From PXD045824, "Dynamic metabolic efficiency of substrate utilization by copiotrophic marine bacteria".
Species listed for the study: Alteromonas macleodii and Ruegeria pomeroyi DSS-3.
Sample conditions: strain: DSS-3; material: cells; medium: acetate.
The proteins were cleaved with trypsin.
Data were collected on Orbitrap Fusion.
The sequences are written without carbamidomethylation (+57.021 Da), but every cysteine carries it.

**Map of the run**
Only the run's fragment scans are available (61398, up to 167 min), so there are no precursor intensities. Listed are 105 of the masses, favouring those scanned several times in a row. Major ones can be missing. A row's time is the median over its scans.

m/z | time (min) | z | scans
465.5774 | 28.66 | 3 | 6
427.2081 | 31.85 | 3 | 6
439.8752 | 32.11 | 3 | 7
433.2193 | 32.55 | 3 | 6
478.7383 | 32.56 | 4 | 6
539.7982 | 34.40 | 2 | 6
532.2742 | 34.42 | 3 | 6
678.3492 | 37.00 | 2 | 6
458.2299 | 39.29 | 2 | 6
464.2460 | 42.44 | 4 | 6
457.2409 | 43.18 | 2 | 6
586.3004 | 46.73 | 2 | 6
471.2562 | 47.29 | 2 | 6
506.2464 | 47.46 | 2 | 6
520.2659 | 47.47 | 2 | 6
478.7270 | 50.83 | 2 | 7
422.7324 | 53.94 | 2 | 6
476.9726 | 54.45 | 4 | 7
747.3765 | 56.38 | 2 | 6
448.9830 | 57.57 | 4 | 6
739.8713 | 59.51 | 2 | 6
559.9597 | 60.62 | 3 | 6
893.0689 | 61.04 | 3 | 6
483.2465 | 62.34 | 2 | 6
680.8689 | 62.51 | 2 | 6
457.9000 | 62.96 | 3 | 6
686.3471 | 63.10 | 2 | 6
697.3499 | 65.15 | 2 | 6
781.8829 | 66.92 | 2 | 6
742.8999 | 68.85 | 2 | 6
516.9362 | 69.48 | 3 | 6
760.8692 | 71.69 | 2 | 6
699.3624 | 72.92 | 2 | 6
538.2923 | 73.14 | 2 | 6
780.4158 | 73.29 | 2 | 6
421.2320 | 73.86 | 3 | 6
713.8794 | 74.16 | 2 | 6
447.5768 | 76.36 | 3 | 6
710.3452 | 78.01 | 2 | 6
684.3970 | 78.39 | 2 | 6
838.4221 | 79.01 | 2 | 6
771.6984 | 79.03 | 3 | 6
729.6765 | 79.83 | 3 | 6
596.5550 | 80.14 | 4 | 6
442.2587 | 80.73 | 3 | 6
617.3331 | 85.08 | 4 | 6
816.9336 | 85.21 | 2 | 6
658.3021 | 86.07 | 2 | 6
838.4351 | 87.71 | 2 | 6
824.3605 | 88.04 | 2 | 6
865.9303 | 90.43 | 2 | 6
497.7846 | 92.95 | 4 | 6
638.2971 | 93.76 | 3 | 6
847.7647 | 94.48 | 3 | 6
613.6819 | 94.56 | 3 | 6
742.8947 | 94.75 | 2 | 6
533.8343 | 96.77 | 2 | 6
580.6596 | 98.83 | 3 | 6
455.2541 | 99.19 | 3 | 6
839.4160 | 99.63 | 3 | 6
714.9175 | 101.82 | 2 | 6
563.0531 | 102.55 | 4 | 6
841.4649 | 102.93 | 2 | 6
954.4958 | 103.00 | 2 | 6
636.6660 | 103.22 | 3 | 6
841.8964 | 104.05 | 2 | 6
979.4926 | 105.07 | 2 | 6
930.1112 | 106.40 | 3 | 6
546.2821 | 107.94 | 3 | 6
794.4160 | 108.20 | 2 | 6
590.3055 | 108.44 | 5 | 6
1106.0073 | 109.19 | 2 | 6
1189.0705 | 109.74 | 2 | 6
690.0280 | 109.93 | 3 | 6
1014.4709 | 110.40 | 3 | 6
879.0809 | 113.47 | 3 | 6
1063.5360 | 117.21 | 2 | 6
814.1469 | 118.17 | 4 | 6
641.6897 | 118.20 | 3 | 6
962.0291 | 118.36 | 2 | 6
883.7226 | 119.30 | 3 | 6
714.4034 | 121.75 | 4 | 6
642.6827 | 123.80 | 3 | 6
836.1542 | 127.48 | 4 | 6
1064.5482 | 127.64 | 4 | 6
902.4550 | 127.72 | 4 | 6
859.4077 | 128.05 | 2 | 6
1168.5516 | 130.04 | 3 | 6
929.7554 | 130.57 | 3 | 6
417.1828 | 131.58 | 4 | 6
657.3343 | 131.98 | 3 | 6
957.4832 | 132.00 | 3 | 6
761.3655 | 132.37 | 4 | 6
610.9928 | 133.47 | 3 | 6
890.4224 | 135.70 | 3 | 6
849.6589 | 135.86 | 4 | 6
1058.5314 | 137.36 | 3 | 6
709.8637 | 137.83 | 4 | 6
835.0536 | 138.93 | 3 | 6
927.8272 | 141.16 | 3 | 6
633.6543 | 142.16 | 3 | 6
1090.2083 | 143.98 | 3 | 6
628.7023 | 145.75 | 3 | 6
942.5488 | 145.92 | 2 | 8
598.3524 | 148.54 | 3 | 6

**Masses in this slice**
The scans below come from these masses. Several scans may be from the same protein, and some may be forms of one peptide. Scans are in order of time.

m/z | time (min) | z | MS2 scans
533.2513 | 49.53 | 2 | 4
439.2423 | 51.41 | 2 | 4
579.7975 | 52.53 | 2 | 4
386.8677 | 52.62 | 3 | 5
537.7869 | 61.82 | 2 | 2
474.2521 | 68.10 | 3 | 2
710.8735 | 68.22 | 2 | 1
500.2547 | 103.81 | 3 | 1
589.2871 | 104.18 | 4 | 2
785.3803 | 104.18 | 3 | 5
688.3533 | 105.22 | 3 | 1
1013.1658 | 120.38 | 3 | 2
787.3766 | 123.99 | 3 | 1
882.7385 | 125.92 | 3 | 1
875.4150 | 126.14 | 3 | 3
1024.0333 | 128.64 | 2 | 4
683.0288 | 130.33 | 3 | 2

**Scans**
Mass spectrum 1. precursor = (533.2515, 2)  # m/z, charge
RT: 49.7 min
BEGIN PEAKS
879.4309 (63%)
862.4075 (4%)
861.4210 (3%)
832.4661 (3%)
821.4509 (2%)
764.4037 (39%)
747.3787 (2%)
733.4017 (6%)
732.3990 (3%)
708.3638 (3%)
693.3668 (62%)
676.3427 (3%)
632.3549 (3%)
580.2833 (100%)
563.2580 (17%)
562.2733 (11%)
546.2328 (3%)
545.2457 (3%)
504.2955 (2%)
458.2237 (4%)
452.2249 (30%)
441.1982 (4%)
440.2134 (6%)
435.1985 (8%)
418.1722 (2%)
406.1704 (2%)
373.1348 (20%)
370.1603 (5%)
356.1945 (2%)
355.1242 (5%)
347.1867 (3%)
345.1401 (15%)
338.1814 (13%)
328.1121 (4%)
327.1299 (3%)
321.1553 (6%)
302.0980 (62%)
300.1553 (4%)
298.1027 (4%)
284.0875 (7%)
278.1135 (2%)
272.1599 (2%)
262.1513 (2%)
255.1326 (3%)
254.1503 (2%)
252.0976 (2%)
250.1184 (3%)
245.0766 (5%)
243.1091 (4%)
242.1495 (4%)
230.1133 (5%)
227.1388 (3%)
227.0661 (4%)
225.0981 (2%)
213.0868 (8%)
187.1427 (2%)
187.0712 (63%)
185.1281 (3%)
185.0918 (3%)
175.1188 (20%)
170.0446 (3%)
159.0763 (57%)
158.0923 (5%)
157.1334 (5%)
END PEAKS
Assignment: GEDAIQNYR
Assignment confidence: almost certain, 99%
Next best: none
Source protein: 30S ribosomal protein S1 (rpsA, Q5LVA0)
Interpreted peaks:
* 580.2833 = y4
* 187.0712 = b2
* 879.4309 = y7
* 302.0980 = b3
* 693.3668 = y5
* 159.0763 = a2
* 764.4037 = y6
* 452.2249 = y3
* 373.1348 = b4
* 175.1188 = y1
* 563.2580 = y4-NH3
* 345.1401 = a4
* 338.1814 = y2
* 562.2733 = y4-H2O
* 435.1985 = y3-NH3
* 284.0875 = b3-H2O
* 321.1553 = y2-NH3
* 245.0766 = internal-ED
* 157.1334 = internal-AI-CO
* 158.0923 = y1-NH3
* 355.1242 = b4-H2O
* 862.4075 = y7-NH3
* 227.0661 = internal-ED-H2O
* 242.1495 = internal-IQ
* 243.1091 = internal-QN
* 300.1553 = internal-DAI
* 347.1867 = y5++
* 676.3427 = y5-NH3
* 185.1281 = internal-AI
* 861.4210 = y7-H2O
* 250.1184 = internal-NY-CO
* 747.3787 = y6-NH3
* 278.1135 = internal-NY
* 356.1945 = internal-IQN
* 406.1704 = internal-QNY

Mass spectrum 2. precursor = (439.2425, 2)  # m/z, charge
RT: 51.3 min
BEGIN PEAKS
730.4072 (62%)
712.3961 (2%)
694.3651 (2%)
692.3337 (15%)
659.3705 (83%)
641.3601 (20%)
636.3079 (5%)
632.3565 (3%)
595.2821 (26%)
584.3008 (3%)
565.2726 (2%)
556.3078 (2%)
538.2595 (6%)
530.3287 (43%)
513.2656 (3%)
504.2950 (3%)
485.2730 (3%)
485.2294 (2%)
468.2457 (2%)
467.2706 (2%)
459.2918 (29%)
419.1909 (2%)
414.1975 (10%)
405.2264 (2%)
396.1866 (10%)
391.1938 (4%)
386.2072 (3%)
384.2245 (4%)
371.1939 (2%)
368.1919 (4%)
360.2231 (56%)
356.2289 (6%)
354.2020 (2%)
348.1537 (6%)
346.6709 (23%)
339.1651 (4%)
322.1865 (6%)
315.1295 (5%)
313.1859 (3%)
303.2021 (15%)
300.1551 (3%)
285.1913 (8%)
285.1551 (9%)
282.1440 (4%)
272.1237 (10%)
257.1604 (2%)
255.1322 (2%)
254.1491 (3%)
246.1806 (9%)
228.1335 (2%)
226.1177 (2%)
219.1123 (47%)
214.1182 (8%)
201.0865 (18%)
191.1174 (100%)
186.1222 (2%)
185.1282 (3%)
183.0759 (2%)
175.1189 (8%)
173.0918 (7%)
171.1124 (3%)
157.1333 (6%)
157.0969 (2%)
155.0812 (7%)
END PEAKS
Assignment: FAEAVGGVK
Assignment confidence: almost certain, 99%
Next best: none
Source protein: 30S ribosomal protein S1 (rpsA, Q5LVA0)
Interpreted peaks:
* 191.1174 = a2
* 659.3705 = y7
* 730.4072 = y8
* 360.2231 = y4
* 219.1123 = b2
* 530.3287 = y6
* 459.2918 = y5
* 641.3601 = y7-H2O
* 201.0865 = internal-AE
* 303.2021 = y3
* 272.1237 = internal-AEA
* 246.1806 = y2
* 285.1551 = internal-AVGG
* 285.1913 = y3-H2O
* 214.1182 = internal-VGG
* 173.0918 = internal-AE-CO
* 348.1537 = b3
* 282.1440 = internal-EAV-H2O
* 391.1938 = a4
* 313.1859 = internal-VGGV
* 300.1551 = internal-EAV
* 171.1124 = internal-AV
* 419.1909 = b4
* 712.3961 = y8-H2O
* 371.1939 = internal-AEAV
* 183.0759 = internal-AE-H2O
* 157.0969 = internal-VG
* 228.1335 = internal-AVG

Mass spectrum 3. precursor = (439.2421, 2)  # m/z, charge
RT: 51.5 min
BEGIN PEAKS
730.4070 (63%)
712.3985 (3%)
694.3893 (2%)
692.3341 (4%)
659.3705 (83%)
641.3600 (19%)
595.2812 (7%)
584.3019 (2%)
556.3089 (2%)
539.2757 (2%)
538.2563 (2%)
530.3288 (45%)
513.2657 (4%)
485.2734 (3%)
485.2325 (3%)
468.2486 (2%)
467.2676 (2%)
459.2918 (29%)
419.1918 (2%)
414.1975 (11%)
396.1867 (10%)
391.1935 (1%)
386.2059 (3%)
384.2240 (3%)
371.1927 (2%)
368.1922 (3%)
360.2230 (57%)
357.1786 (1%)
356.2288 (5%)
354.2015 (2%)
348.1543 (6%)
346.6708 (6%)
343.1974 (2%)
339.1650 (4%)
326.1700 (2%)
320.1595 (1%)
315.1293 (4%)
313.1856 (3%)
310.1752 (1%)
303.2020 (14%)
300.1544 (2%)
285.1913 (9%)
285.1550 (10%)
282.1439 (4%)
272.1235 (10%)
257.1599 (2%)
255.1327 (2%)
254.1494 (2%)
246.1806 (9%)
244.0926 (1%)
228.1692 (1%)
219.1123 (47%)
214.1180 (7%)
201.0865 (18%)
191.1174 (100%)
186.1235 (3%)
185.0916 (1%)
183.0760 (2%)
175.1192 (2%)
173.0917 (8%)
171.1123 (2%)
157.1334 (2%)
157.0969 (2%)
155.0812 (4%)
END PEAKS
Same precursor as scan 2 and at about the same time. The peaks in common include scan 2's b4, y2, y3, y4, y5, y6, y7 and y8.
Assignment: FAEAVGGVK
Assignment confidence: almost certain, 99%
Next best: none
Source protein: 30S ribosomal protein S1 (rpsA, Q5LVA0)
Interpreted peaks:
* 191.1174 = a2
* 659.3705 = y7
* 730.4070 = y8
* 360.2230 = y4
* 219.1123 = b2
* 530.3288 = y6
* 459.2918 = y5
* 641.3600 = y7-H2O
* 201.0865 = internal-AE
* 303.2020 = y3
* 272.1235 = internal-AEA
* 285.1550 = internal-AVGG
* 246.1806 = y2
* 285.1913 = y3-H2O
* 173.0917 = internal-AE-CO
* 214.1180 = internal-VGG
* 348.1543 = b3
* 282.1439 = internal-EAV-H2O
* 712.3985 = y8-H2O
* 313.1856 = internal-VGGV
* 300.1544 = internal-EAV
* 343.1974 = y4-NH3
* 183.0760 = internal-AE-H2O
* 171.1123 = internal-AV
* 419.1918 = b4
* 157.0969 = internal-VG
* 371.1927 = internal-AEAV
* 228.1692 = y2-H2O
* 357.1786 = internal-EAVG
* 320.1595 = a3
* 391.1935 = a4

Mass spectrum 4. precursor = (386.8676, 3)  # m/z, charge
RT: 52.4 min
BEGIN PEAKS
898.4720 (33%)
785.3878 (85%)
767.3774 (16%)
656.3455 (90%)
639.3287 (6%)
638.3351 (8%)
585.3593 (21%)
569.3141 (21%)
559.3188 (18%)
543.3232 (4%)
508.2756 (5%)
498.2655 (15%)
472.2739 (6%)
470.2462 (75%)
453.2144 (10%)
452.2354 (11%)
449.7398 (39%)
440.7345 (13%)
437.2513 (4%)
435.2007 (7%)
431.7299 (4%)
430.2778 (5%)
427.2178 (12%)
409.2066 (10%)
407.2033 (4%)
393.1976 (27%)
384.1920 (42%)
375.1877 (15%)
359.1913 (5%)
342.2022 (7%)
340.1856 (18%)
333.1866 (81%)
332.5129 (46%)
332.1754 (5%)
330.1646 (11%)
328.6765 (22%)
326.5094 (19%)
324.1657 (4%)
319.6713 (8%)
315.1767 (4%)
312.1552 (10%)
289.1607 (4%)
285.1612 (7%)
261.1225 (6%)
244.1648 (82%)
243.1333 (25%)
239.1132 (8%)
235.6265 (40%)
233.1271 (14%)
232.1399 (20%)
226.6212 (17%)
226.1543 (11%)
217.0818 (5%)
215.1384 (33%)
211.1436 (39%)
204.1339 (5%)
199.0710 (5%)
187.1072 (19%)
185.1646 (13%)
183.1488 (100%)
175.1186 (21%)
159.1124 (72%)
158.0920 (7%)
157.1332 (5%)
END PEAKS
Assignment: YPLESVHTGR
Assignment confidence: almost certain, 99%
Next best: none
Source protein: 30S ribosomal protein S1 (rpsA, Q5LVA0)
Interpreted peaks:
* 183.1488 = internal-PL-CO
* 656.3455 = y6
* 785.3878 = y7
* 333.1866 = y3
* 470.2462 = y4
* 159.1124 = internal-SV-CO
* 332.5129 = y9+++
* 384.1920 = y7-H2O++
* 235.6265 = y4++
* 449.7398 = y8++
* 211.1436 = internal-PL
* 898.4720 = y8
* 215.1384 = internal-LE-CO
* 393.1976 = y7++
* 243.1333 = internal-LE
* 328.6765 = y6++
* 175.1186 = y1
* 569.3141 = y5
* 232.1399 = y2
* 187.1072 = internal-SV
* 340.1856 = internal-PLE
* 226.6212 = y4-H2O++
* 767.3774 = y7-H2O
* 498.2655 = y9++
* 233.1271 = a2
* 440.7345 = y8-H2O++
* 427.2178 = internal-PLES
* 330.1646 = internal-LES
* 452.2354 = y4-H2O
* 312.1552 = internal-LES-H2O
* 453.2144 = y4-NH3
* 239.1132 = internal-HT
* 638.3351 = y6-H2O
* 319.6713 = y6-H2O++
* 158.0920 = y1-NH3
* 285.1612 = y5++
* 261.1225 = b2
* 199.0710 = internal-ES-H2O
* 217.0818 = internal-ES
* 324.1657 = internal-SVH
* 315.1767 = y3-H2O

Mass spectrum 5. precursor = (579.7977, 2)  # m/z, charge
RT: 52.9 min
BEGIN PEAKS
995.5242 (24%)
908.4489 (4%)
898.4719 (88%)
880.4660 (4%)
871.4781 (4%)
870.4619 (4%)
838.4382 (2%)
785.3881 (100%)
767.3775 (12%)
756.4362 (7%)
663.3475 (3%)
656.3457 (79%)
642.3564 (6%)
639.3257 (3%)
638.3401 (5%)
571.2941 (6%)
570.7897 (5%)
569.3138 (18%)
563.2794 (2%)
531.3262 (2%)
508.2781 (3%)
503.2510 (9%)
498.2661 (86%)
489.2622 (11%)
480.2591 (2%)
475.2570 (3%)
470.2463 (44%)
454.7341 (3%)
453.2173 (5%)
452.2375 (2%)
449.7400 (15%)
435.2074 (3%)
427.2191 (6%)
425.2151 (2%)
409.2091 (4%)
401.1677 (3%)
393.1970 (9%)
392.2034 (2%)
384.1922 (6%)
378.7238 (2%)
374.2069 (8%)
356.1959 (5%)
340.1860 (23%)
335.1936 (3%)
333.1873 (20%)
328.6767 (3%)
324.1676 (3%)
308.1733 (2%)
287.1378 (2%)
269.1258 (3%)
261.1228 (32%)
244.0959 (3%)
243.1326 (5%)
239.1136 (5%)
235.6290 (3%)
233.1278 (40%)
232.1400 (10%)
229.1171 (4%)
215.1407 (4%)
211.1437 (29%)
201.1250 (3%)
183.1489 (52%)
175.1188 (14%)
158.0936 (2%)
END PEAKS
The same neutral mass as scan 4, in a different charge state. Shared peaks include scan 4's y5, y6, y6++, y7, y7++, y8, y8++ and y9++.
Assignment: YPLESVHTGR
Assignment confidence: almost certain, 99%
Next best: none
Source protein: 30S ribosomal protein S1 (rpsA, Q5LVA0)
Interpreted peaks:
* 785.3881 = y7
* 898.4719 = y8
* 498.2661 = y9++
* 656.3457 = y6
* 183.1489 = internal-PL-CO
* 470.2463 = y4
* 233.1278 = a2
* 261.1228 = b2
* 211.1437 = internal-PL
* 995.5242 = y9
* 340.1860 = internal-PLE
* 333.1873 = y3
* 569.3138 = y5
* 449.7400 = y8++
* 175.1188 = y1
* 767.3775 = y7-H2O
* 489.2622 = y9-H2O++
* 232.1400 = y2
* 503.2510 = b4
* 393.1970 = y7++
* 374.2069 = b3
* 384.1922 = y7-H2O++
* 427.2191 = internal-PLES
* 571.2941 = prec-H2O++ M+1
* 453.2173 = y4-NH3
* 239.1136 = internal-HT
* 243.1326 = internal-LE
* 570.7897 = prec-H2O++
* 356.1959 = b3-H2O
* 638.3401 = y6-H2O
* 880.4660 = y8-H2O
* 215.1407 = internal-LE-CO
* 328.6767 = y6++
* 663.3475 = internal-PLESVH
* 475.2570 = a4
* 324.1676 = internal-SVH
* 639.3257 = y6-NH3
* 425.2151 = internal-SVHT
* 452.2375 = y4-H2O
* 158.0936 = y1-NH3

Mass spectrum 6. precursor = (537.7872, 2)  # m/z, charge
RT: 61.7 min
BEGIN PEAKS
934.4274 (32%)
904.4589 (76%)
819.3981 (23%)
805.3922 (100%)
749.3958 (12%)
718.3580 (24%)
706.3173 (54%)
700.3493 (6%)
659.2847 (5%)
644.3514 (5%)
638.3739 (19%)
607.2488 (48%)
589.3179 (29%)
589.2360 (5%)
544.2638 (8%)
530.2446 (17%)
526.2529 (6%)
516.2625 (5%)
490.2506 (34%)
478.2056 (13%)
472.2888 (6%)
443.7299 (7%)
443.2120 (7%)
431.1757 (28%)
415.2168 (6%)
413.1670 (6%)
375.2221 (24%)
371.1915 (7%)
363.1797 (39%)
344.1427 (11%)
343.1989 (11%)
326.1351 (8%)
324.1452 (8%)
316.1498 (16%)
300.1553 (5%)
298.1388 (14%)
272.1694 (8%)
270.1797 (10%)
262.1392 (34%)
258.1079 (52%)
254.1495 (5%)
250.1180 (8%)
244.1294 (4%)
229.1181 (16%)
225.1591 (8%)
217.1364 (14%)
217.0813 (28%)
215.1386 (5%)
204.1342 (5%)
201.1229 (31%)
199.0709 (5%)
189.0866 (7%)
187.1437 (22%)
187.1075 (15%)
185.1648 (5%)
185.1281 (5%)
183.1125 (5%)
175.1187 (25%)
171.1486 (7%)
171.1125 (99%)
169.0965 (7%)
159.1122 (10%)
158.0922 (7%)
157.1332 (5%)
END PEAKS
Assignment: AVVSEVDIDK
Assignment confidence: almost certain, 99%
Next best: none
Source protein: 30S ribosomal protein S1 (rpsA, Q5LVA0)
Interpreted peaks:
* 805.3922 = y7
* 171.1125 = b2
* 904.4589 = y8
* 262.1392 = y2
* 490.2506 = y4
* 589.3179 = y5
* 431.1757 = internal-SEVD
* 718.3580 = y6
* 375.2221 = y3
* 316.1498 = internal-VSE
* 298.1388 = internal-VSE-H2O
* 344.1427 = internal-EVD
* 270.1797 = b3
* 326.1351 = internal-EVD-H2O
* 443.2120 = internal-VDID
* 443.7299 = y8-H2O++
* 415.2168 = internal-VVSE
* 700.3493 = b7
* 244.1294 = y2-H2O
Likely interfering peptide: AADLVEDGMR, 2+, precursor 538.75. Ions: y1 175.1187, b3 258.1079, y3 363.1797, b4 371.1915, y4 478.2056, y5 607.2488, y6 706.3173, y7 819.3981, y8 934.4274

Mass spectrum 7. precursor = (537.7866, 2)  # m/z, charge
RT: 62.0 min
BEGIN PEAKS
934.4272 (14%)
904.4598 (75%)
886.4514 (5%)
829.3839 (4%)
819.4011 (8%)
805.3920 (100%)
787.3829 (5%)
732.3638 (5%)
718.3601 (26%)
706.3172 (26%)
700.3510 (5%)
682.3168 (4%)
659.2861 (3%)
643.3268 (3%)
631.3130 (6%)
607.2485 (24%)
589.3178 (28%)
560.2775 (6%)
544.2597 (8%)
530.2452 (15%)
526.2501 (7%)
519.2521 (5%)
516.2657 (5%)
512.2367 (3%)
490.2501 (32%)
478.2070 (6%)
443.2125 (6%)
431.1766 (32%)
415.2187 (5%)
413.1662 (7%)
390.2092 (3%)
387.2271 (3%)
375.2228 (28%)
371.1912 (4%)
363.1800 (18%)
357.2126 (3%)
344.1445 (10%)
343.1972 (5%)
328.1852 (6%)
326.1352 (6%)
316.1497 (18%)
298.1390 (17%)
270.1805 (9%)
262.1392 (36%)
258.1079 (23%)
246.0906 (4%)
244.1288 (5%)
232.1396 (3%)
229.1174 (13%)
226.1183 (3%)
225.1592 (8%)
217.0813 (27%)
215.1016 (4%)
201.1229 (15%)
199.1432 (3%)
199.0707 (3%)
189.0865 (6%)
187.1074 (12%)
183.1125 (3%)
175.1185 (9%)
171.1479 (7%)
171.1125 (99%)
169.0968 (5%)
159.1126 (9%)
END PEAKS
The same precursor as scan 6 and at about the same time. Recurring here: scan 6's b7, y2, y3, y4, y5, y6, y7 and y8.
Assignment: AVVSEVDIDK
Assignment confidence: almost certain, 99%
Next best: none
Source protein: 30S ribosomal protein S1 (rpsA, Q5LVA0)
Interpreted peaks:
* 805.3920 = y7
* 171.1125 = b2
* 904.4598 = y8
* 262.1392 = y2
* 431.1766 = internal-SEVD
* 490.2501 = y4
* 589.3178 = y5
* 375.2228 = y3
* 217.0813 = internal-SE
* 718.3601 = y6
* 316.1497 = internal-VSE
* 298.1390 = internal-VSE-H2O
* 201.1229 = internal-EV-CO
* 229.1174 = internal-EV
* 187.1074 = internal-VS
* 344.1445 = internal-EVD
* 270.1805 = b3
* 159.1126 = internal-VS-CO
* 171.1479 = internal-VV-CO
* 443.2125 = internal-VDID
* 189.0865 = internal-SE-CO
* 326.1352 = internal-EVD-H2O
* 328.1852 = internal-VDI
* 169.0968 = internal-VS-H2O
* 415.2187 = internal-VVSE
* 700.3510 = b7
* 787.3829 = y7-H2O
* 886.4514 = y8-H2O
* 244.1288 = y2-H2O
* 215.1016 = internal-VD
* 357.2126 = b4
* 199.0707 = internal-SE-H2O
* 199.1432 = internal-VV
Likely interfering peptide: AADLVEDGMR, 2+, precursor 538.75. Ions: y1 175.1185, b3 258.1079, y3 363.1800, b4 371.1912, y4 478.2070, y5 607.2485, y6 706.3172, y7 819.4011, y8 934.4272

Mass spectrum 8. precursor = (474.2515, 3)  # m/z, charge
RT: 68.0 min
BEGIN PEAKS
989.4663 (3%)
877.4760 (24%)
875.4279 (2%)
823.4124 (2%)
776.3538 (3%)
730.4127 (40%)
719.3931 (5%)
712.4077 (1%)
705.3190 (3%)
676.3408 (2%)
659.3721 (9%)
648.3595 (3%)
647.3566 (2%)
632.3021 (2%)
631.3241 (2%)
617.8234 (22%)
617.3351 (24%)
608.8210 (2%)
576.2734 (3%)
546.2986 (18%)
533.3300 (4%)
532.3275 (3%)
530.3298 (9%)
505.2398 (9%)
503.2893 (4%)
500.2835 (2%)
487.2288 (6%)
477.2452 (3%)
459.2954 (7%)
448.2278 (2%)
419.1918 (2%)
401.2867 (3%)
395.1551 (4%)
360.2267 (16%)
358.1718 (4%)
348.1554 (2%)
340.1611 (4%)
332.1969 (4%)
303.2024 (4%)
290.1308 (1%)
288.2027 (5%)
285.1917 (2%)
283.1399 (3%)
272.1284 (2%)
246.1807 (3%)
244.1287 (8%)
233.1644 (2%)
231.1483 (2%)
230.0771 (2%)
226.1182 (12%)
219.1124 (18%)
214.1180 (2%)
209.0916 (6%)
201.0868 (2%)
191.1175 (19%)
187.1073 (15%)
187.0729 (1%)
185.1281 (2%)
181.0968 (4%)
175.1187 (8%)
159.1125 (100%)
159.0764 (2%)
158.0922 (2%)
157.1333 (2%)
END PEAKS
Against scan 2, the neutral mass is about 543.26 Da heavier. The peaks in common include scan 2's y2, y3, y4, y5, y6, y7 and y8.
Assignment: SVGGDKFAEAVGGVK
Assignment confidence: almost certain, 99%
Next best: none
Source protein: 30S ribosomal protein S1 (rpsA, Q5LVA0)
Interpreted peaks:
* 159.1125 = a2
* 730.4127 = y8
* 877.4760 = y9
* 617.8234 = y13++
* 191.1175 = internal-FA-CO
* 219.1124 = internal-FA
* 360.2267 = y4
* 187.1073 = b2
* 226.1182 = b3-H2O
* 530.3298 = y6
* 659.3721 = y7
* 244.1287 = b3
* 459.2954 = y5
* 303.2024 = y3
* 358.1718 = internal-GGDK
* 503.2893 = y10++
* 246.1807 = y2
* 283.1399 = b4-H2O
* 201.0868 = internal-AE
* 608.8210 = y13-H2O++
* 230.0771 = internal-GGD
* 419.1918 = internal-FAEA
* 214.1180 = internal-VGG
* 348.1554 = internal-FAE
* 285.1917 = y3-H2O

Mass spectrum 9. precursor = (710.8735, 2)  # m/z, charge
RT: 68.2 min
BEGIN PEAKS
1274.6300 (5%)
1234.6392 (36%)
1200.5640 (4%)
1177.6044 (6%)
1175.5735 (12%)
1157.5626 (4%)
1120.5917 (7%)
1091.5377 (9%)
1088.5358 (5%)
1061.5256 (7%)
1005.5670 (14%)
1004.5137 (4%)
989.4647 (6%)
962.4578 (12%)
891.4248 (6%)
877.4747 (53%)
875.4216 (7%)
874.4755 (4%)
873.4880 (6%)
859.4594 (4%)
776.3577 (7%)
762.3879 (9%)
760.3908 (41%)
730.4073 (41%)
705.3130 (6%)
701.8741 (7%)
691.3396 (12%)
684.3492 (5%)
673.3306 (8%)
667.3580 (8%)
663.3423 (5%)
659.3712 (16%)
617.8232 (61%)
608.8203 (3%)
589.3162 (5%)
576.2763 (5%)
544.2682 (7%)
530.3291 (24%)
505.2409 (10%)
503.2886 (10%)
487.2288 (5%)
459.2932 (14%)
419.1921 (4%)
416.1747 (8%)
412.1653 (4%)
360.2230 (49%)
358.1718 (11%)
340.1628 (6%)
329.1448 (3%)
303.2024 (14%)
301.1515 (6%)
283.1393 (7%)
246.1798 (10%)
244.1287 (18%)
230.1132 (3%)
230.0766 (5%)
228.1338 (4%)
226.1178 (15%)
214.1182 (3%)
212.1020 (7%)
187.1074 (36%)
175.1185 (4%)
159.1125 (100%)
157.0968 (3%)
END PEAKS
The same neutral mass as scan 8, at another charge and at about the same time. Shared peaks include that scan's y4, y5, y6, y7, y8, y9, y10++ and y13++.
Assignment: SVGGDKFAEAVGGVK
Assignment confidence: almost certain, 99%
Next best: none
Source protein: 30S ribosomal protein S1 (rpsA, Q5LVA0)
Interpreted peaks:
* 159.1125 = a2
* 617.8232 = y13++
* 877.4747 = y9
* 360.2230 = y4
* 730.4073 = y8
* 187.1074 = b2
* 1234.6392 = y13
* 530.3291 = y6
* 244.1287 = b3
* 659.3712 = y7
* 226.1178 = b3-H2O
* 1005.5670 = y10
* 459.2932 = y5
* 303.2024 = y3
* 962.4578 = b10
* 1175.5735 = b13
* 691.3396 = b7
* 358.1718 = internal-GGDK
* 246.1798 = y2
* 503.2886 = y10++
* 673.3306 = b7-H2O
* 416.1747 = b5
* 667.3580 = y14++
* 1061.5256 = b11
* 544.2682 = b6
* 701.8741 = prec-H2O++
* 1120.5917 = y11
* 283.1393 = b4-H2O
* 891.4248 = b9
* 301.1515 = b4
* 589.3162 = y12++
* 1274.6300 = b14
* 230.0766 = internal-GGD
* 419.1921 = internal-FAEA
* 1157.5626 = b13-H2O
* 859.4594 = y9-H2O
* 228.1338 = internal-AVG
* 329.1448 = internal-VGGD
* 214.1182 = internal-VGG
* 157.0968 = internal-VG
* 608.8203 = y13-H2O++
Likely interfering peptide: AASVSMIPTSTGAAR, 2+, precursor 710.36. Ions: y1 175.1185, b3 230.1132, y7 663.3423, y8 760.3908, y10 1004.5137

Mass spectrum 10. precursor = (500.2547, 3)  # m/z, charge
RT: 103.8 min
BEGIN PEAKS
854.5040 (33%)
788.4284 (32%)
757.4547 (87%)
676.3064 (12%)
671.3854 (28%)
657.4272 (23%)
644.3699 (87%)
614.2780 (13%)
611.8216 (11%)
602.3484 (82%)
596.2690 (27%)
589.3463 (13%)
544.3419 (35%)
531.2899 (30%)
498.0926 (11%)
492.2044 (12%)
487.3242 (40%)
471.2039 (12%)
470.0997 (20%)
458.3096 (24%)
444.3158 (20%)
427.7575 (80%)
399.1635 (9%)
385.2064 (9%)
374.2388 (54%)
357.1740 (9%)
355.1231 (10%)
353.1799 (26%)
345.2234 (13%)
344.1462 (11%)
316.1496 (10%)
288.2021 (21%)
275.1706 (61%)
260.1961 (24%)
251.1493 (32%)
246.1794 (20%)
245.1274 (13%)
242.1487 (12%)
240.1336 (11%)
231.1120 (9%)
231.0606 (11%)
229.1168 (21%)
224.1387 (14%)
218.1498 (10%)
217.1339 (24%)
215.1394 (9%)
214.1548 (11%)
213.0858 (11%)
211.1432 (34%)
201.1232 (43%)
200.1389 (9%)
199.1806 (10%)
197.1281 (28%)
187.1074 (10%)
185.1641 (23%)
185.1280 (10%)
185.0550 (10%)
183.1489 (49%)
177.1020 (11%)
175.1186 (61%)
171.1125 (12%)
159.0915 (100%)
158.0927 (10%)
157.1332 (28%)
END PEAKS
Assignment: QLQEDPWDLVGAK
Assignment confidence: almost certain, 99%
Next best: none
Source protein: 30S ribosomal protein S1 (rpsA, Q5LVA0)
Interpreted peaks:
* 159.0915 = Imm-W
* 602.3484 = y6
* 275.1706 = y3
* 374.2388 = y4
* 201.1232 = y2-NH3
* 487.3242 = y5
* 788.4284 = y7
* 596.2690 = b5-H2O
* 353.1799 = b3-NH3
* 224.1387 = b2-H2O
* 614.2780 = b5
* 242.1487 = b2
* 214.1548 = a2
* 218.1498 = y2
* 399.1635 = internal-DPW
* 200.1389 = y2-H2O
* 385.2064 = internal-DLVG

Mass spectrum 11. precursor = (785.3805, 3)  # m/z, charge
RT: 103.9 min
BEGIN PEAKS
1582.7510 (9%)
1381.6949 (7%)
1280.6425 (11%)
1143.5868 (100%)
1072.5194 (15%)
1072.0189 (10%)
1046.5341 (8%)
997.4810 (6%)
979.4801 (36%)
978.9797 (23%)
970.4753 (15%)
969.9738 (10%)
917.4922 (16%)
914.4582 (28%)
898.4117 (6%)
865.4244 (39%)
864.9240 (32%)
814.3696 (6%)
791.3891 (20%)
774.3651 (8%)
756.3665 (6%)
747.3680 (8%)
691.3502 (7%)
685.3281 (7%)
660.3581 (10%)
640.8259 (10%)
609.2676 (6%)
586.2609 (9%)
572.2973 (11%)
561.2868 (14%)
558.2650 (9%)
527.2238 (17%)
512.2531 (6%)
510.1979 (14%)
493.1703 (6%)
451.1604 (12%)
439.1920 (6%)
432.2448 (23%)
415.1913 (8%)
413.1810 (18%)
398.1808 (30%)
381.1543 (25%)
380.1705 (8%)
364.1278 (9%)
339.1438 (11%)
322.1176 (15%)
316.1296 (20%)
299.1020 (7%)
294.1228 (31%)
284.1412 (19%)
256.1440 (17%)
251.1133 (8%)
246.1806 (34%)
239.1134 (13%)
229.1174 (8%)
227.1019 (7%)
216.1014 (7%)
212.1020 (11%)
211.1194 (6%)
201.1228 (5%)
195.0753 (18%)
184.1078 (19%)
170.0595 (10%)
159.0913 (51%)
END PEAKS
Assignment: NPWEVFAETHPEGTVVEGEVK
Assignment confidence: almost certain, 99%
Next best: none
Source protein: 30S ribosomal protein S1 (rpsA, Q5LVA0)
Interpreted peaks:
* 1143.5868 = y11
* 159.0913 = Imm-W
* 865.4244 = y16++ M+1
* 979.4801 = y18++ M+1
* 246.1806 = y2
* 864.9240 = y16++
* 398.1808 = b3
* 914.4582 = y17++
* 381.1543 = b3-NH3
* 978.9797 = y18++
* 432.2448 = y4
* 791.3891 = y15++
* 316.1296 = internal-WE
* 184.1078 = a2
* 284.1412 = internal-PW
* 195.0753 = b2-NH3
* 413.1810 = internal-PWE
* 527.2238 = b4
* 256.1440 = internal-PW-CO
* 917.4922 = y9
* 1072.5194 = y19++ M+1
* 970.4753 = y18-H2O++ M+1
* 561.2868 = y5
* 510.1979 = b4-NH3
* 239.1134 = internal-TH
* 572.2973 = y11++
* 212.1020 = b2
* 1280.6425 = y12
* 640.8259 = y12++
* 969.9738 = y18-H2O++
* 660.3581 = y6
* 1072.0189 = y19++
* 1046.5341 = y10
* 380.1705 = b3-H2O
* 747.3680 = y20+++
* 229.1174 = internal-EV
* 1381.6949 = y13
* 227.1019 = internal-PE
* 691.3502 = y13++
* 211.1194 = internal-TH-CO
* 609.2676 = b5-NH3
* 512.2531 = internal-PWEV
* 439.1920 = internal-AETH
* 201.1228 = internal-TV

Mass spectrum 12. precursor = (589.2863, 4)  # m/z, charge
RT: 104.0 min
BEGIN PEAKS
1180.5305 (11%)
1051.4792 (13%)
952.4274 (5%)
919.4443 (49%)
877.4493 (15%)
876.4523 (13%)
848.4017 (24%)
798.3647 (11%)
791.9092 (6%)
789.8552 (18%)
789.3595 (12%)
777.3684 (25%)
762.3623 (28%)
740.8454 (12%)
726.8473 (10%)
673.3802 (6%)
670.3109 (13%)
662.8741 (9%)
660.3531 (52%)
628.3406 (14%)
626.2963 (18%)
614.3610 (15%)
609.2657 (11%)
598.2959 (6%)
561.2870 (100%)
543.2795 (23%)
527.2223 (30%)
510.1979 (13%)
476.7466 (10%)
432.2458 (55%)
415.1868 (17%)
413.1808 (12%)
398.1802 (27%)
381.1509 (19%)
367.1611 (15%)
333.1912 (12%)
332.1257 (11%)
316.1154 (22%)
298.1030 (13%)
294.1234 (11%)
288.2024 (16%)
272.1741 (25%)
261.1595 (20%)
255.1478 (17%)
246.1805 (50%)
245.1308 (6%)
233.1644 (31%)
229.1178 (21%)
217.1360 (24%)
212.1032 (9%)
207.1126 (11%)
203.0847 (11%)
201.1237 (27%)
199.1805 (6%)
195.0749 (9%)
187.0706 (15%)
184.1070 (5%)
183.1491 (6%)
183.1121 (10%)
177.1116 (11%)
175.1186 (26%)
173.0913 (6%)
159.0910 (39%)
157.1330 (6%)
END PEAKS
The same neutral mass as scan 11, at another charge and at about the same time. The peaks in common include scan 11's b2, b3, b4, y2, y4, y5 and y6.
Assignment: NPWEVFAETHPEGTVVEGEVK
Assignment confidence: highly likely, 90%
Next best: none
Source protein: 30S ribosomal protein S1 (rpsA, Q5LVA0)
Interpreted peaks:
* 561.2870 = y5
* 432.2458 = y4
* 660.3531 = y6
* 246.1805 = y2
* 159.0910 = Imm-W
* 527.2223 = b4
* 201.1237 = internal-TV
* 398.1802 = b3
* 543.2795 = y5-H2O
* 316.1154 = internal-EGE
* 229.1178 = internal-EV
* 381.1509 = b3-NH3
* 626.2963 = b5
* 789.8552 = b14-NH3++
* 187.0706 = internal-EG
* 510.1979 = b4-NH3
* 298.1030 = internal-EGE-H2O
* 789.3595 = b14-H2O++
* 413.1808 = internal-PWE
* 798.3647 = b14++
* 609.2657 = b5-NH3
* 183.1121 = internal-TV-H2O
* 195.0749 = b2-NH3
* 212.1032 = b2
* 598.2959 = a5
* 184.1070 = a2

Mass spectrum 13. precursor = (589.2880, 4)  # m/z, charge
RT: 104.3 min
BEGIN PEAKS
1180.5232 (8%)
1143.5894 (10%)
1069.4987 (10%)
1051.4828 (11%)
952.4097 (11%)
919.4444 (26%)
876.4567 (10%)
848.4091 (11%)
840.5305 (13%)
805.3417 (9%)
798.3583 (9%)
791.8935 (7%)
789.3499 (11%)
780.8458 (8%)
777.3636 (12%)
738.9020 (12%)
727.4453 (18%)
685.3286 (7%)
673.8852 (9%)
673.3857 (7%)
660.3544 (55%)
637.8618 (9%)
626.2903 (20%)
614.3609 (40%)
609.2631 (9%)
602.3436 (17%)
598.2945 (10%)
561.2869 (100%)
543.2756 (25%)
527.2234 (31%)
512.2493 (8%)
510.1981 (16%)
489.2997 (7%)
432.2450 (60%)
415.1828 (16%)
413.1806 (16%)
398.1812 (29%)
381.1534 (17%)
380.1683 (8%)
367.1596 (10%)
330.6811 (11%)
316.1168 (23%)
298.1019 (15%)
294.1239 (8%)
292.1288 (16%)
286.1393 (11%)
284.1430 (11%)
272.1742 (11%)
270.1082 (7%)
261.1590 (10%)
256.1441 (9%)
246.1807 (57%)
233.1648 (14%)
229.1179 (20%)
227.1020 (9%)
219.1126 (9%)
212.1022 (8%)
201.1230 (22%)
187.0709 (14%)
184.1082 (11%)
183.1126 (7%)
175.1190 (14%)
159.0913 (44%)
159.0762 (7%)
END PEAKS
Same neutral mass as scan 11, at another charge and at about the same time. The peaks in common include that scan's b2, b3, b4, y2, y4, y5, y6 and y11.
Assignment: NPWEVFAETHPEGTVVEGEVK
Assignment confidence: almost certain, 99%
Next best: none
Source protein: 30S ribosomal protein S1 (rpsA, Q5LVA0)
Interpreted peaks:
* 561.2869 = y5
* 432.2450 = y4
* 246.1807 = y2
* 660.3544 = y6
* 159.0913 = Imm-W
* 527.2234 = b4
* 398.1812 = b3
* 543.2756 = y5-H2O
* 201.1230 = internal-TV
* 626.2903 = b5
* 229.1179 = internal-EV
* 381.1534 = b3-NH3
* 510.1981 = b4-NH3
* 413.1806 = internal-PWE
* 415.1828 = internal-VEGE
* 187.0709 = internal-EG
* 789.3499 = b14-H2O++
* 184.1082 = a2
* 286.1393 = internal-VEG
* 330.6811 = y6++
* 598.2945 = a5
* 1143.5894 = y11
* 609.2631 = b5-NH3
* 798.3583 = b14++
* 227.1020 = internal-PE
* 219.1126 = internal-FA
* 512.2493 = internal-PWEV
* 212.1022 = b2
* 380.1683 = b3-H2O
* 183.1126 = internal-TV-H2O
* 159.0762 = internal-GT

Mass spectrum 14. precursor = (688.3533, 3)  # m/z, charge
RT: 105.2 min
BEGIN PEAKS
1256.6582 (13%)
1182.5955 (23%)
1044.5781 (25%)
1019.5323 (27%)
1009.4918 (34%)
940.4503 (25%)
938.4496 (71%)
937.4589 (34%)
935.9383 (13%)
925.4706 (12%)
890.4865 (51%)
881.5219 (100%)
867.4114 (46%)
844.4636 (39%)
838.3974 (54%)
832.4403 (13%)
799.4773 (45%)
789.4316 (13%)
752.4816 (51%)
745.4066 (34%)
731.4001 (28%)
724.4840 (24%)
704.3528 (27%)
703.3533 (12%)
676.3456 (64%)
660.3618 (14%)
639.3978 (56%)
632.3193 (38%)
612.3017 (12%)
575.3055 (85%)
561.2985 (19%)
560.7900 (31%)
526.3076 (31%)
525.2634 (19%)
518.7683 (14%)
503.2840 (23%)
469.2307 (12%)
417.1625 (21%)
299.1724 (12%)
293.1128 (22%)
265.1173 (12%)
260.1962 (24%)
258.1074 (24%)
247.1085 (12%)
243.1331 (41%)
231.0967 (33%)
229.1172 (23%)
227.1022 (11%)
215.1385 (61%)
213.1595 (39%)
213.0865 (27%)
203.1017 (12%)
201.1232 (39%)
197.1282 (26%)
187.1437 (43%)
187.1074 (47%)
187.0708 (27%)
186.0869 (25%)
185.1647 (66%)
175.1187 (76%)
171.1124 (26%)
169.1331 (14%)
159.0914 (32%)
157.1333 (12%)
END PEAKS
Assignment: IVSTSQEVEVM[+15.9949]VLEIDGAK
Assignment confidence: highly likely, 90%
Next best: none
Source protein: 30S ribosomal protein S1 (rpsA, Q5LVA0)
Interpreted peaks:
* 185.1647 = a2
* 844.4636 = y8
* 213.1595 = b2
* 201.1232 = y2-NH3
* 632.3193 = y6
* 745.4066 = y7
* 503.2840 = y5

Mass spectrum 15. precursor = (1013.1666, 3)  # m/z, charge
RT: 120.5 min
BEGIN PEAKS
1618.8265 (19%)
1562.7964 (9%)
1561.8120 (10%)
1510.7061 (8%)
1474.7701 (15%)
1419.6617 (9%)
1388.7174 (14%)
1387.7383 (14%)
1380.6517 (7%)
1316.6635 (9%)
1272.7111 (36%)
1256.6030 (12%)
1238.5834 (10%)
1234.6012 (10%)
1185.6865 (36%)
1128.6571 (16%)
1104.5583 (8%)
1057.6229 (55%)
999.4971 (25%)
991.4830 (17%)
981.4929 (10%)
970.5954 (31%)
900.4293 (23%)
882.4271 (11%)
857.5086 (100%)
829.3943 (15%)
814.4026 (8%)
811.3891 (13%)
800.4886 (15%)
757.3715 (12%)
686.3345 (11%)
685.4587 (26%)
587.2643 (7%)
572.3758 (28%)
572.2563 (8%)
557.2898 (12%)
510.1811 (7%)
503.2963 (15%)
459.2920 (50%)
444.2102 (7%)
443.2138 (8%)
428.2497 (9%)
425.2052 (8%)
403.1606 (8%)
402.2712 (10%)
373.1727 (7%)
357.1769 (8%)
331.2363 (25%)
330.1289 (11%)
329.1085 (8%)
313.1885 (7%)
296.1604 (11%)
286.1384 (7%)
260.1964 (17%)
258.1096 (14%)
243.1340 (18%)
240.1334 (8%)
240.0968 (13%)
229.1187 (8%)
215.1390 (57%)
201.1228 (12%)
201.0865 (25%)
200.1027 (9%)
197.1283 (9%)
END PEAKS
Assignment: EIAEEKEAVEQYGSSDSGASLGDILGAALK
Assignment confidence: almost certain, 99%
Next best: none
Source protein: 30S ribosomal protein S1 (rpsA, Q5LVA0)
Interpreted peaks:
* 857.5086 = y9
* 215.1390 = a2
* 1057.6229 = y11
* 459.2920 = y5
* 1272.7111 = y14
* 1185.6865 = y13
* 970.5954 = y10
* 572.3758 = y6
* 685.4587 = y7
* 201.0865 = internal-AE
* 331.2363 = y3
* 999.4971 = b9
* 900.4293 = b8
* 1618.8265 = y18
* 243.1340 = b2
* 260.1964 = y2
* 1128.6571 = y12
* 829.3943 = b7
* 800.4886 = y8
* 1474.7701 = y16
* 1387.7383 = y15
* 258.1096 = internal-EQ
* 240.0968 = internal-EQ-H2O
* 811.3891 = b7-H2O
* 1256.6030 = b11
* 201.1228 = internal-SL
* 296.1604 = b3-H2O
* 330.1289 = internal-AEE
* 882.4271 = b8-H2O
* 1561.8120 = y17
* 402.2712 = y4
* 981.4929 = b9-H2O
* 1238.5834 = b11-H2O
* 200.1027 = internal-GAA
* 1419.6617 = b12
* 428.2497 = internal-KEAV
* 357.1769 = internal-VEQ
* 425.2052 = b4-H2O
* 229.1187 = internal-VE
* 443.2138 = b4
* 572.2563 = b5
* 373.1727 = internal-SLGD
* 1380.6517 = b28-H2O++
* 313.1885 = internal-LGAA
* 286.1384 = internal-LGD

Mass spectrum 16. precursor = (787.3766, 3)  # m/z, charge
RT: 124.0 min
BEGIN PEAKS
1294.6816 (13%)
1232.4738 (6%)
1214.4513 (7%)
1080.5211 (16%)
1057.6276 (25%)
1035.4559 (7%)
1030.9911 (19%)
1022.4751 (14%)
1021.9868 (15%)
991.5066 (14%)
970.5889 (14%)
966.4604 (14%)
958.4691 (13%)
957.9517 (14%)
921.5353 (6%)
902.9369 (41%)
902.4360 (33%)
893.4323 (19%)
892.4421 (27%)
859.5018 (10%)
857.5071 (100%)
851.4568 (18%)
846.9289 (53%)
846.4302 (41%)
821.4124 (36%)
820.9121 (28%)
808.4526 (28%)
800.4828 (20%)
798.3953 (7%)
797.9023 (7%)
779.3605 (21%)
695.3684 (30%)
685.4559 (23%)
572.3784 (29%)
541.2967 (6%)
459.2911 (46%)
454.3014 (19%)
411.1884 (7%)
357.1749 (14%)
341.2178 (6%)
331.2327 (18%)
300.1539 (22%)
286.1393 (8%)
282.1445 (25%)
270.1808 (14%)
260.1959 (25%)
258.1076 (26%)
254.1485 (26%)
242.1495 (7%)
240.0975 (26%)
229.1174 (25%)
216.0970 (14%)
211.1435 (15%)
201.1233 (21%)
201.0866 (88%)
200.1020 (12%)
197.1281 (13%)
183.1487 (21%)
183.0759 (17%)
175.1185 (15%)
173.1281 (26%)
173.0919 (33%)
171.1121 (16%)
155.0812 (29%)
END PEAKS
Against scan 15, this peptide measures about 677.37 Da lighter. Shared peaks include scan 15's y3, y5, y6, y7, y8, y9, y10 and y11.
Assignment: EAVEQYGSSDSGASLGDILGAALK, carrying a sodium ion in place of a proton (+21.982 Da) at an undetermined site
Assignment confidence: highly likely, 90%
Next best: none
Source protein: 30S ribosomal protein S1 (rpsA, Q5LVA0)
Interpreted peaks:
* 857.5071 = y9
* 201.0866 = b2
* 459.2911 = y5
* 902.9369 = y19++ M+1
* 821.4124 = y18++ M+1
* 173.0919 = a2
* 902.4360 = y19++
* 572.3784 = y6
* 820.9121 = y18++
* 173.1281 = internal-SL-CO
* 240.0975 = internal-EQ-H2O
* 258.1076 = internal-EQ
* 229.1174 = internal-VE
* 1057.6276 = y11
* 260.1959 = y2
* 282.1445 = b3-H2O
* 685.4559 = y7
* 300.1539 = b3
* 201.1233 = internal-SL
* 800.4828 = y8
* 1030.9911 = y21++
* 893.4323 = y19-H2O++
* 331.2327 = y3
* 183.0759 = b2-H2O
* 171.1121 = internal-AV
* 1080.5211 = y22++
* 1021.9868 = y21-H2O++
* 970.5889 = y10
* 966.4604 = y20++
* 216.0970 = internal-SGA
* 357.1749 = internal-VEQ
* 957.9517 = y20-NH3++
* 1022.4751 = y21-NH3++
* 200.1020 = internal-GAA
* 286.1393 = internal-LGD
* 242.1495 = internal-LGA
* 411.1884 = b4-H2O
* 1214.4513 = b12-H2O
* 1232.4738 = b12

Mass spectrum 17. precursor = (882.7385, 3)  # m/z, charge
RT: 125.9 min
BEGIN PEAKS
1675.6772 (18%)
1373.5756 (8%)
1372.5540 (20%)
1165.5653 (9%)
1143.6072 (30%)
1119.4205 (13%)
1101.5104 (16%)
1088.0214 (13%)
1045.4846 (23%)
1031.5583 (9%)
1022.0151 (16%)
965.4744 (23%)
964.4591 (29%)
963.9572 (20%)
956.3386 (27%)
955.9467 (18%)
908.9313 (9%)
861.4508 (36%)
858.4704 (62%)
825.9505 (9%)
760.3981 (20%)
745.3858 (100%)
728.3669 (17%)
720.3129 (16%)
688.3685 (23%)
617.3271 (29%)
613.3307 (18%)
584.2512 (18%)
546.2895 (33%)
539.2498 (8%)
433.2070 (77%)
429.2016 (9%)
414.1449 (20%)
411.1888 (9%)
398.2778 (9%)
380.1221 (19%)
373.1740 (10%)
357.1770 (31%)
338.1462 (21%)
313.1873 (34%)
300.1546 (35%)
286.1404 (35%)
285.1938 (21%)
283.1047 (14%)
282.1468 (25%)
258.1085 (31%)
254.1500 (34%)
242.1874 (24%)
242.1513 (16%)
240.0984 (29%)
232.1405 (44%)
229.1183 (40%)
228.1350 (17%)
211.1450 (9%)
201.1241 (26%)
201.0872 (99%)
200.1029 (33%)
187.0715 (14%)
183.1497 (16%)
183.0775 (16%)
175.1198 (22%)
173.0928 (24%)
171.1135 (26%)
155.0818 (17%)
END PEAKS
Relative to scan 16, this peptide measures about 286.09 Da heavier. Shared peaks include scan 16's b2 and b3. Shifted by that mass: scan 16's y2 to 546.2895 (y5 here), y3 to 617.3271 (y6 here), y5 to 745.3858 (y8 here), y6 to 858.4704 (y9 here), y9 to 1143.6072 (y12 here).
Assignment: EAVEQYGSSDSGASLGDILGAALKGDN with a sodium ion in place of a proton (+21.982 Da) (unlocalised)
Assignment confidence: highly likely, 90%
Next best: none
Source protein: 30S ribosomal protein S1 (rpsA, Q5LVA0)
Interpreted peaks:
* 745.3858 = y8
* 201.0872 = b2
* 433.2070 = y4
* 858.4704 = y9
* 229.1183 = internal-VE
* 286.1404 = internal-LGD
* 300.1546 = b3
* 313.1873 = internal-LGAA
* 546.2895 = y5
* 200.1029 = internal-GAA
* 357.1770 = internal-VEQ
* 258.1085 = internal-EQ
* 1143.6072 = y12
* 240.0984 = internal-EQ-H2O
* 617.3271 = y6
* 964.4591 = y21++ M+1
* 201.1241 = internal-SL
* 171.1135 = internal-AV
* 282.1468 = b3-H2O
* 242.1874 = internal-LK
* 173.0928 = a2
* 688.3685 = y7
* 1045.4846 = y22++
* 963.9572 = y21++
* 1675.6772 = b17
* 728.3669 = y8-NH3
* 183.0775 = b2-H2O
* 720.3129 = b6
* 242.1513 = internal-LGA
* 373.1740 = internal-SLGD
* 429.2016 = b4
* 411.1888 = b4-H2O
* 539.2498 = b5-H2O

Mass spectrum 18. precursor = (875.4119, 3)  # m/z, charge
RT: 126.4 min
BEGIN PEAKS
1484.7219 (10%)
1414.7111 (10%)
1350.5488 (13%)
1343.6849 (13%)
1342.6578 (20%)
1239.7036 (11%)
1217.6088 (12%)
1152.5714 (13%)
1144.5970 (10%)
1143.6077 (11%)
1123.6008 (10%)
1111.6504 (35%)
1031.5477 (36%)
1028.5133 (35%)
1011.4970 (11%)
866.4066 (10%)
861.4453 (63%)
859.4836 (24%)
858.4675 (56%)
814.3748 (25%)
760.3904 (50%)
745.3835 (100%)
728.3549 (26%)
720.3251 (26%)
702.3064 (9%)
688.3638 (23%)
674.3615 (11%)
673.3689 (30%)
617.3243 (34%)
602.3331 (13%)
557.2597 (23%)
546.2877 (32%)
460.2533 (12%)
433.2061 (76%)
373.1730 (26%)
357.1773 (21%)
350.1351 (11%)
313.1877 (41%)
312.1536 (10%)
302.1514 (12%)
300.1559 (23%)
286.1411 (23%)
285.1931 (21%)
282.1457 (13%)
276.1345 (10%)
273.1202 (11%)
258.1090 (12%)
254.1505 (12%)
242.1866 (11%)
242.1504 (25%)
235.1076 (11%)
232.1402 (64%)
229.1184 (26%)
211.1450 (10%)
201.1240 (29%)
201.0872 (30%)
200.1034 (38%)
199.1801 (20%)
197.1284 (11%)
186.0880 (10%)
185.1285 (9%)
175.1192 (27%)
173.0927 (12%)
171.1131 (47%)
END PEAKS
Against scan 17, the neutral mass is about 21.98 Da lighter. Recurring here: that scan's b6, y4, y5, y6, y7, y8, y9 and y12.
Assignment: EAVEQYGSSDSGASLGDILGAALKGDN
Assignment confidence: highly likely, 90%
Next best: none
Source protein: 30S ribosomal protein S1 (rpsA, Q5LVA0)
Interpreted peaks:
* 745.3835 = y8
* 433.2061 = y4
* 858.4675 = y9
* 313.1877 = internal-LGAA
* 200.1034 = internal-GAA
* 617.3243 = y6
* 546.2877 = y5
* 201.0872 = b2
* 373.1730 = internal-SLGD
* 720.3251 = b6
* 728.3549 = y8-NH3
* 688.3638 = y7
* 557.2597 = b5
* 300.1559 = b3
* 286.1411 = internal-LGD
* 282.1457 = b3-H2O
* 1350.5488 = b14-H2O
* 173.0927 = a2
* 1143.6077 = y12
* 702.3064 = b6-H2O
Likely interfering peptide: GLADSFQAAFEAAGGTVTISAAHEDGK, 3+, precursor 874.42. Ions: b2 171.1131, b3 242.1504, b4 357.1773, y8 814.3748, y14 1342.6578

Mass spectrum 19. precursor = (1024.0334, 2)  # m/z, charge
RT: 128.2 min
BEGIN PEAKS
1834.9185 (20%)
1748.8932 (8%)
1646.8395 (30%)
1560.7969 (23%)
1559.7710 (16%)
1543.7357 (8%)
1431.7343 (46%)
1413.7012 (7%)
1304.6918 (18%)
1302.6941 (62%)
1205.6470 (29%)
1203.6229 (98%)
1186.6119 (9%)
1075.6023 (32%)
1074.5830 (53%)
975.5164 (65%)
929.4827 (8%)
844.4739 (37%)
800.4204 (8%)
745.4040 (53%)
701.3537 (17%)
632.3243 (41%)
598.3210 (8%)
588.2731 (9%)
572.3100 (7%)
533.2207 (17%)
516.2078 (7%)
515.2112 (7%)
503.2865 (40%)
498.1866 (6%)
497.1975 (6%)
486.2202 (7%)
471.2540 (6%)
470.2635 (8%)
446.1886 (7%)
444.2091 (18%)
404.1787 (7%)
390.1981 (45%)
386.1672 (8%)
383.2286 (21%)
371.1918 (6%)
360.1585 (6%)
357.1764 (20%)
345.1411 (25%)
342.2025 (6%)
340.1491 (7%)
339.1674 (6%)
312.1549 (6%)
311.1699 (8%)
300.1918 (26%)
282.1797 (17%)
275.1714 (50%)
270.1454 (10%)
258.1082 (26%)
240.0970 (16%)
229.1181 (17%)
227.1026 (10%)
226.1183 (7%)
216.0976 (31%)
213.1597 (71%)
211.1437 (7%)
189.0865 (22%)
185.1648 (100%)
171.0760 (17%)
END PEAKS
Relative to scan 14, the neutral mass is about 15.99 Da lighter. Shared peaks include scan 14's b2, y5, y6, y7 and y8.
Assignment: IVSTSQEVEVMVLEIDGAK
Assignment confidence: almost certain, 99%
Next best: none
Source protein: 30S ribosomal protein S1 (rpsA, Q5LVA0)
Interpreted peaks:
* 185.1648 = a2
* 1203.6229 = y11
* 213.1597 = b2
* 975.5164 = y9
* 1302.6941 = y12
* 745.4040 = y7
* 1074.5830 = y10
* 275.1714 = y3
* 1431.7343 = y13
* 390.1981 = y4
* 632.3243 = y6
* 503.2865 = y5
* 844.4739 = y8
* 216.0976 = internal-SQ
* 1646.8395 = y15
* 300.1918 = b3
* 258.1082 = internal-QE
* 345.1411 = internal-SQE
* 189.0865 = internal-ST
* 383.2286 = b4-H2O
* 1834.9185 = y17
* 357.1764 = internal-QEV
* 444.2091 = internal-SQEV
* 171.0760 = internal-ST-H2O
* 282.1797 = b3-H2O
* 229.1181 = internal-EV
* 240.0970 = internal-QE-H2O
* 1186.6119 = y11-NH3
* 470.2635 = b5-H2O
* 598.3210 = b6-H2O
* 404.1787 = internal-STSQ
* 446.1886 = internal-TSQE
* 486.2202 = internal-QEVE
* 342.2025 = internal-VLE
* 360.1585 = internal-EVM
* 339.1674 = internal-QEV-H2O

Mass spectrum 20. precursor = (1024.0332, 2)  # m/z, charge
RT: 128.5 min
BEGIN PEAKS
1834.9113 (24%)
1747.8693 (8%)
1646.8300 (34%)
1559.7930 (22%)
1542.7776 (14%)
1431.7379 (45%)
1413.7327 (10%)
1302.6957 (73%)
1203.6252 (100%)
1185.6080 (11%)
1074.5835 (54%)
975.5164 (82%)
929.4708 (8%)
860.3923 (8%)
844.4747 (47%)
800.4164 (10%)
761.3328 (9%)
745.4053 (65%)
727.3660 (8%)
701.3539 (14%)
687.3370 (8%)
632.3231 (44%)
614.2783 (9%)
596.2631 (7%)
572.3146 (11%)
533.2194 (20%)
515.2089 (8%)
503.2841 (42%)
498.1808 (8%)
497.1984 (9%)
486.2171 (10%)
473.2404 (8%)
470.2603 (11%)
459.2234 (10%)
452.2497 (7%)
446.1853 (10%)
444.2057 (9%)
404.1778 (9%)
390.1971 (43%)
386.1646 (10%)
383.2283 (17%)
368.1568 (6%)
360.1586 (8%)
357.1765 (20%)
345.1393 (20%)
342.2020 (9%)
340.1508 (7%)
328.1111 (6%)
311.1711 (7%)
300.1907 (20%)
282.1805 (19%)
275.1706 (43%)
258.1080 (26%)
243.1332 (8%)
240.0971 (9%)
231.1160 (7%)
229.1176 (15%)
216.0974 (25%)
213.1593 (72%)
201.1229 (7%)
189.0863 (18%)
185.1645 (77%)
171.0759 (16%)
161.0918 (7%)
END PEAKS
Same precursor as scan 19 and at about the same time. Recurring here: scan 19's y8, y9, y10, y11, y12, y13, y15 and y17.
Assignment: IVSTSQEVEVMVLEIDGAK
Assignment confidence: almost certain, 99%
Next best: none
Source protein: 30S ribosomal protein S1 (rpsA, Q5LVA0)
Interpreted peaks:
* 1203.6252 = y11
* 975.5164 = y9
* 185.1645 = a2
* 1302.6957 = y12
* 213.1593 = b2
* 745.4053 = y7
* 1074.5835 = y10
* 844.4747 = y8
* 1431.7379 = y13
* 632.3231 = y6
* 390.1971 = y4
* 275.1706 = y3
* 503.2841 = y5
* 1646.8300 = y15
* 258.1080 = internal-QE
* 216.0974 = internal-SQ
* 1834.9113 = y17
* 1559.7930 = y14
* 345.1393 = internal-SQE
* 300.1907 = b3
* 357.1765 = internal-QEV
* 282.1805 = b3-H2O
* 189.0863 = internal-ST
* 383.2283 = b4-H2O
* 171.0759 = internal-ST-H2O
* 229.1176 = internal-EV
* 1542.7776 = y14-NH3
* 470.2603 = b5-H2O
* 1185.6080 = y11-H2O
* 1413.7327 = y13-H2O
* 446.1853 = internal-TSQE
* 459.2234 = internal-VEVM
* 486.2171 = internal-QEVE
* 444.2057 = internal-SQEV
* 240.0971 = internal-QE-H2O
* 342.2020 = internal-VLE
* 404.1778 = internal-STSQ
* 727.3660 = b7-H2O
* 243.1332 = internal-LE
* 1747.8693 = y16
* 473.2404 = internal-MVLE
* 360.1586 = internal-EVM
* 201.1229 = y2-NH3
* 161.0918 = internal-ST-CO
* 231.1160 = internal-VM

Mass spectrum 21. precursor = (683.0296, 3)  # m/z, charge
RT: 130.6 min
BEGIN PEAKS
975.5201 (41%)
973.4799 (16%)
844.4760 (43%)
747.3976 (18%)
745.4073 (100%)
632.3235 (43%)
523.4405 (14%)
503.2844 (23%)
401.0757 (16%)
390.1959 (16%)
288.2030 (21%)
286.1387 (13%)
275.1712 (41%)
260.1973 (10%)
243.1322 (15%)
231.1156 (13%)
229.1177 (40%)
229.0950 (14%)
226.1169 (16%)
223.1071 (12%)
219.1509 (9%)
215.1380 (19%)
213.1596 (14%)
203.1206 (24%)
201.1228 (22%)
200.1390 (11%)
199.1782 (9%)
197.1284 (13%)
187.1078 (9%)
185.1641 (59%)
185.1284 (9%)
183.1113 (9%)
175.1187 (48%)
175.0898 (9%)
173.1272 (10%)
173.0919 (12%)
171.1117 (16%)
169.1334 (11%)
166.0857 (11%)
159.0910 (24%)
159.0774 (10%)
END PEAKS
The same neutral mass as scan 19, at another charge, but 2 min later. Recurring here: scan 19's b2, y3, y4, y5, y6, y7, y8 and y9.
Assignment: IVSTSQEVEVMVLEIDGAK
Assignment confidence: highly likely, 90%
Next best: none
Source protein: 30S ribosomal protein S1 (rpsA, Q5LVA0)
Interpreted peaks:
* 745.4073 = y7
* 185.1641 = a2
* 632.3235 = y6
* 844.4760 = y8
* 275.1712 = y3
* 975.5201 = y9
* 229.1177 = internal-EV
* 203.1206 = internal-VM-CO
* 503.2844 = y5
* 201.1228 = y2-NH3
* 215.1380 = internal-LE-CO
* 973.4799 = b9
* 390.1959 = y4
* 243.1322 = internal-LE
* 213.1596 = b2
* 231.1156 = internal-VM
* 286.1387 = internal-IDG
* 200.1390 = y2-H2O
* 187.1078 = internal-VS

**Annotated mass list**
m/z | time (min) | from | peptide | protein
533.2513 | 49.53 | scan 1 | GEDAIQNYR | rpsA
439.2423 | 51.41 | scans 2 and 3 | FAEAVGGVK | rpsA
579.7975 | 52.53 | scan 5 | YPLESVHTGR | rpsA
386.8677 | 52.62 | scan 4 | YPLESVHTGR | rpsA
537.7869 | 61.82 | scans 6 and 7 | AVVSEVDIDK | rpsA
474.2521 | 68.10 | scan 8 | SVGGDKFAEAVGGVK | rpsA
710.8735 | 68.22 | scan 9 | SVGGDKFAEAVGGVK | rpsA
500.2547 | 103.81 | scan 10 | QLQEDPWDLVGAK | rpsA
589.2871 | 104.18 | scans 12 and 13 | NPWEVFAETHPEGTVVEGEVK | rpsA
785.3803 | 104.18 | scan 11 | NPWEVFAETHPEGTVVEGEVK | rpsA
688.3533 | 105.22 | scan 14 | IVSTSQEVEVM[+15.9949]VLEIDGAK | rpsA
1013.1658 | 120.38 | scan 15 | EIAEEKEAVEQYGSSDSGASLGDILGAALK | rpsA
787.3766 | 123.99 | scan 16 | EAVEQYGSSDSGASLGDILGAALK + a sodium ion in place of a proton (+21.982 Da) (site open) | rpsA
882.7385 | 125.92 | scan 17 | EAVEQYGSSDSGASLGDILGAALKGDN with a sodium ion in place of a proton (+21.982 Da) (unlocalised) | rpsA
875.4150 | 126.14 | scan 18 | EAVEQYGSSDSGASLGDILGAALKGDN | rpsA
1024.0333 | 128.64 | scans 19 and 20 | IVSTSQEVEVMVLEIDGAK | rpsA
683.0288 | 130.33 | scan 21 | IVSTSQEVEVMVLEIDGAK | rpsA

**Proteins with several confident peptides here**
- Scans 1, 2, 3, 4, 5, 6, 7, 8, 9, 10, 11, 12, 13, 14, 15, 16, 17, 18, 19, 20 and 21: 11 peptides of 30S ribosomal protein S1 (rpsA, Q5LVA0). These scans cover residues 265-287, 325-343, 356-376, 406-414, 421-430, 439-453 and 526-558 of its 558 residues.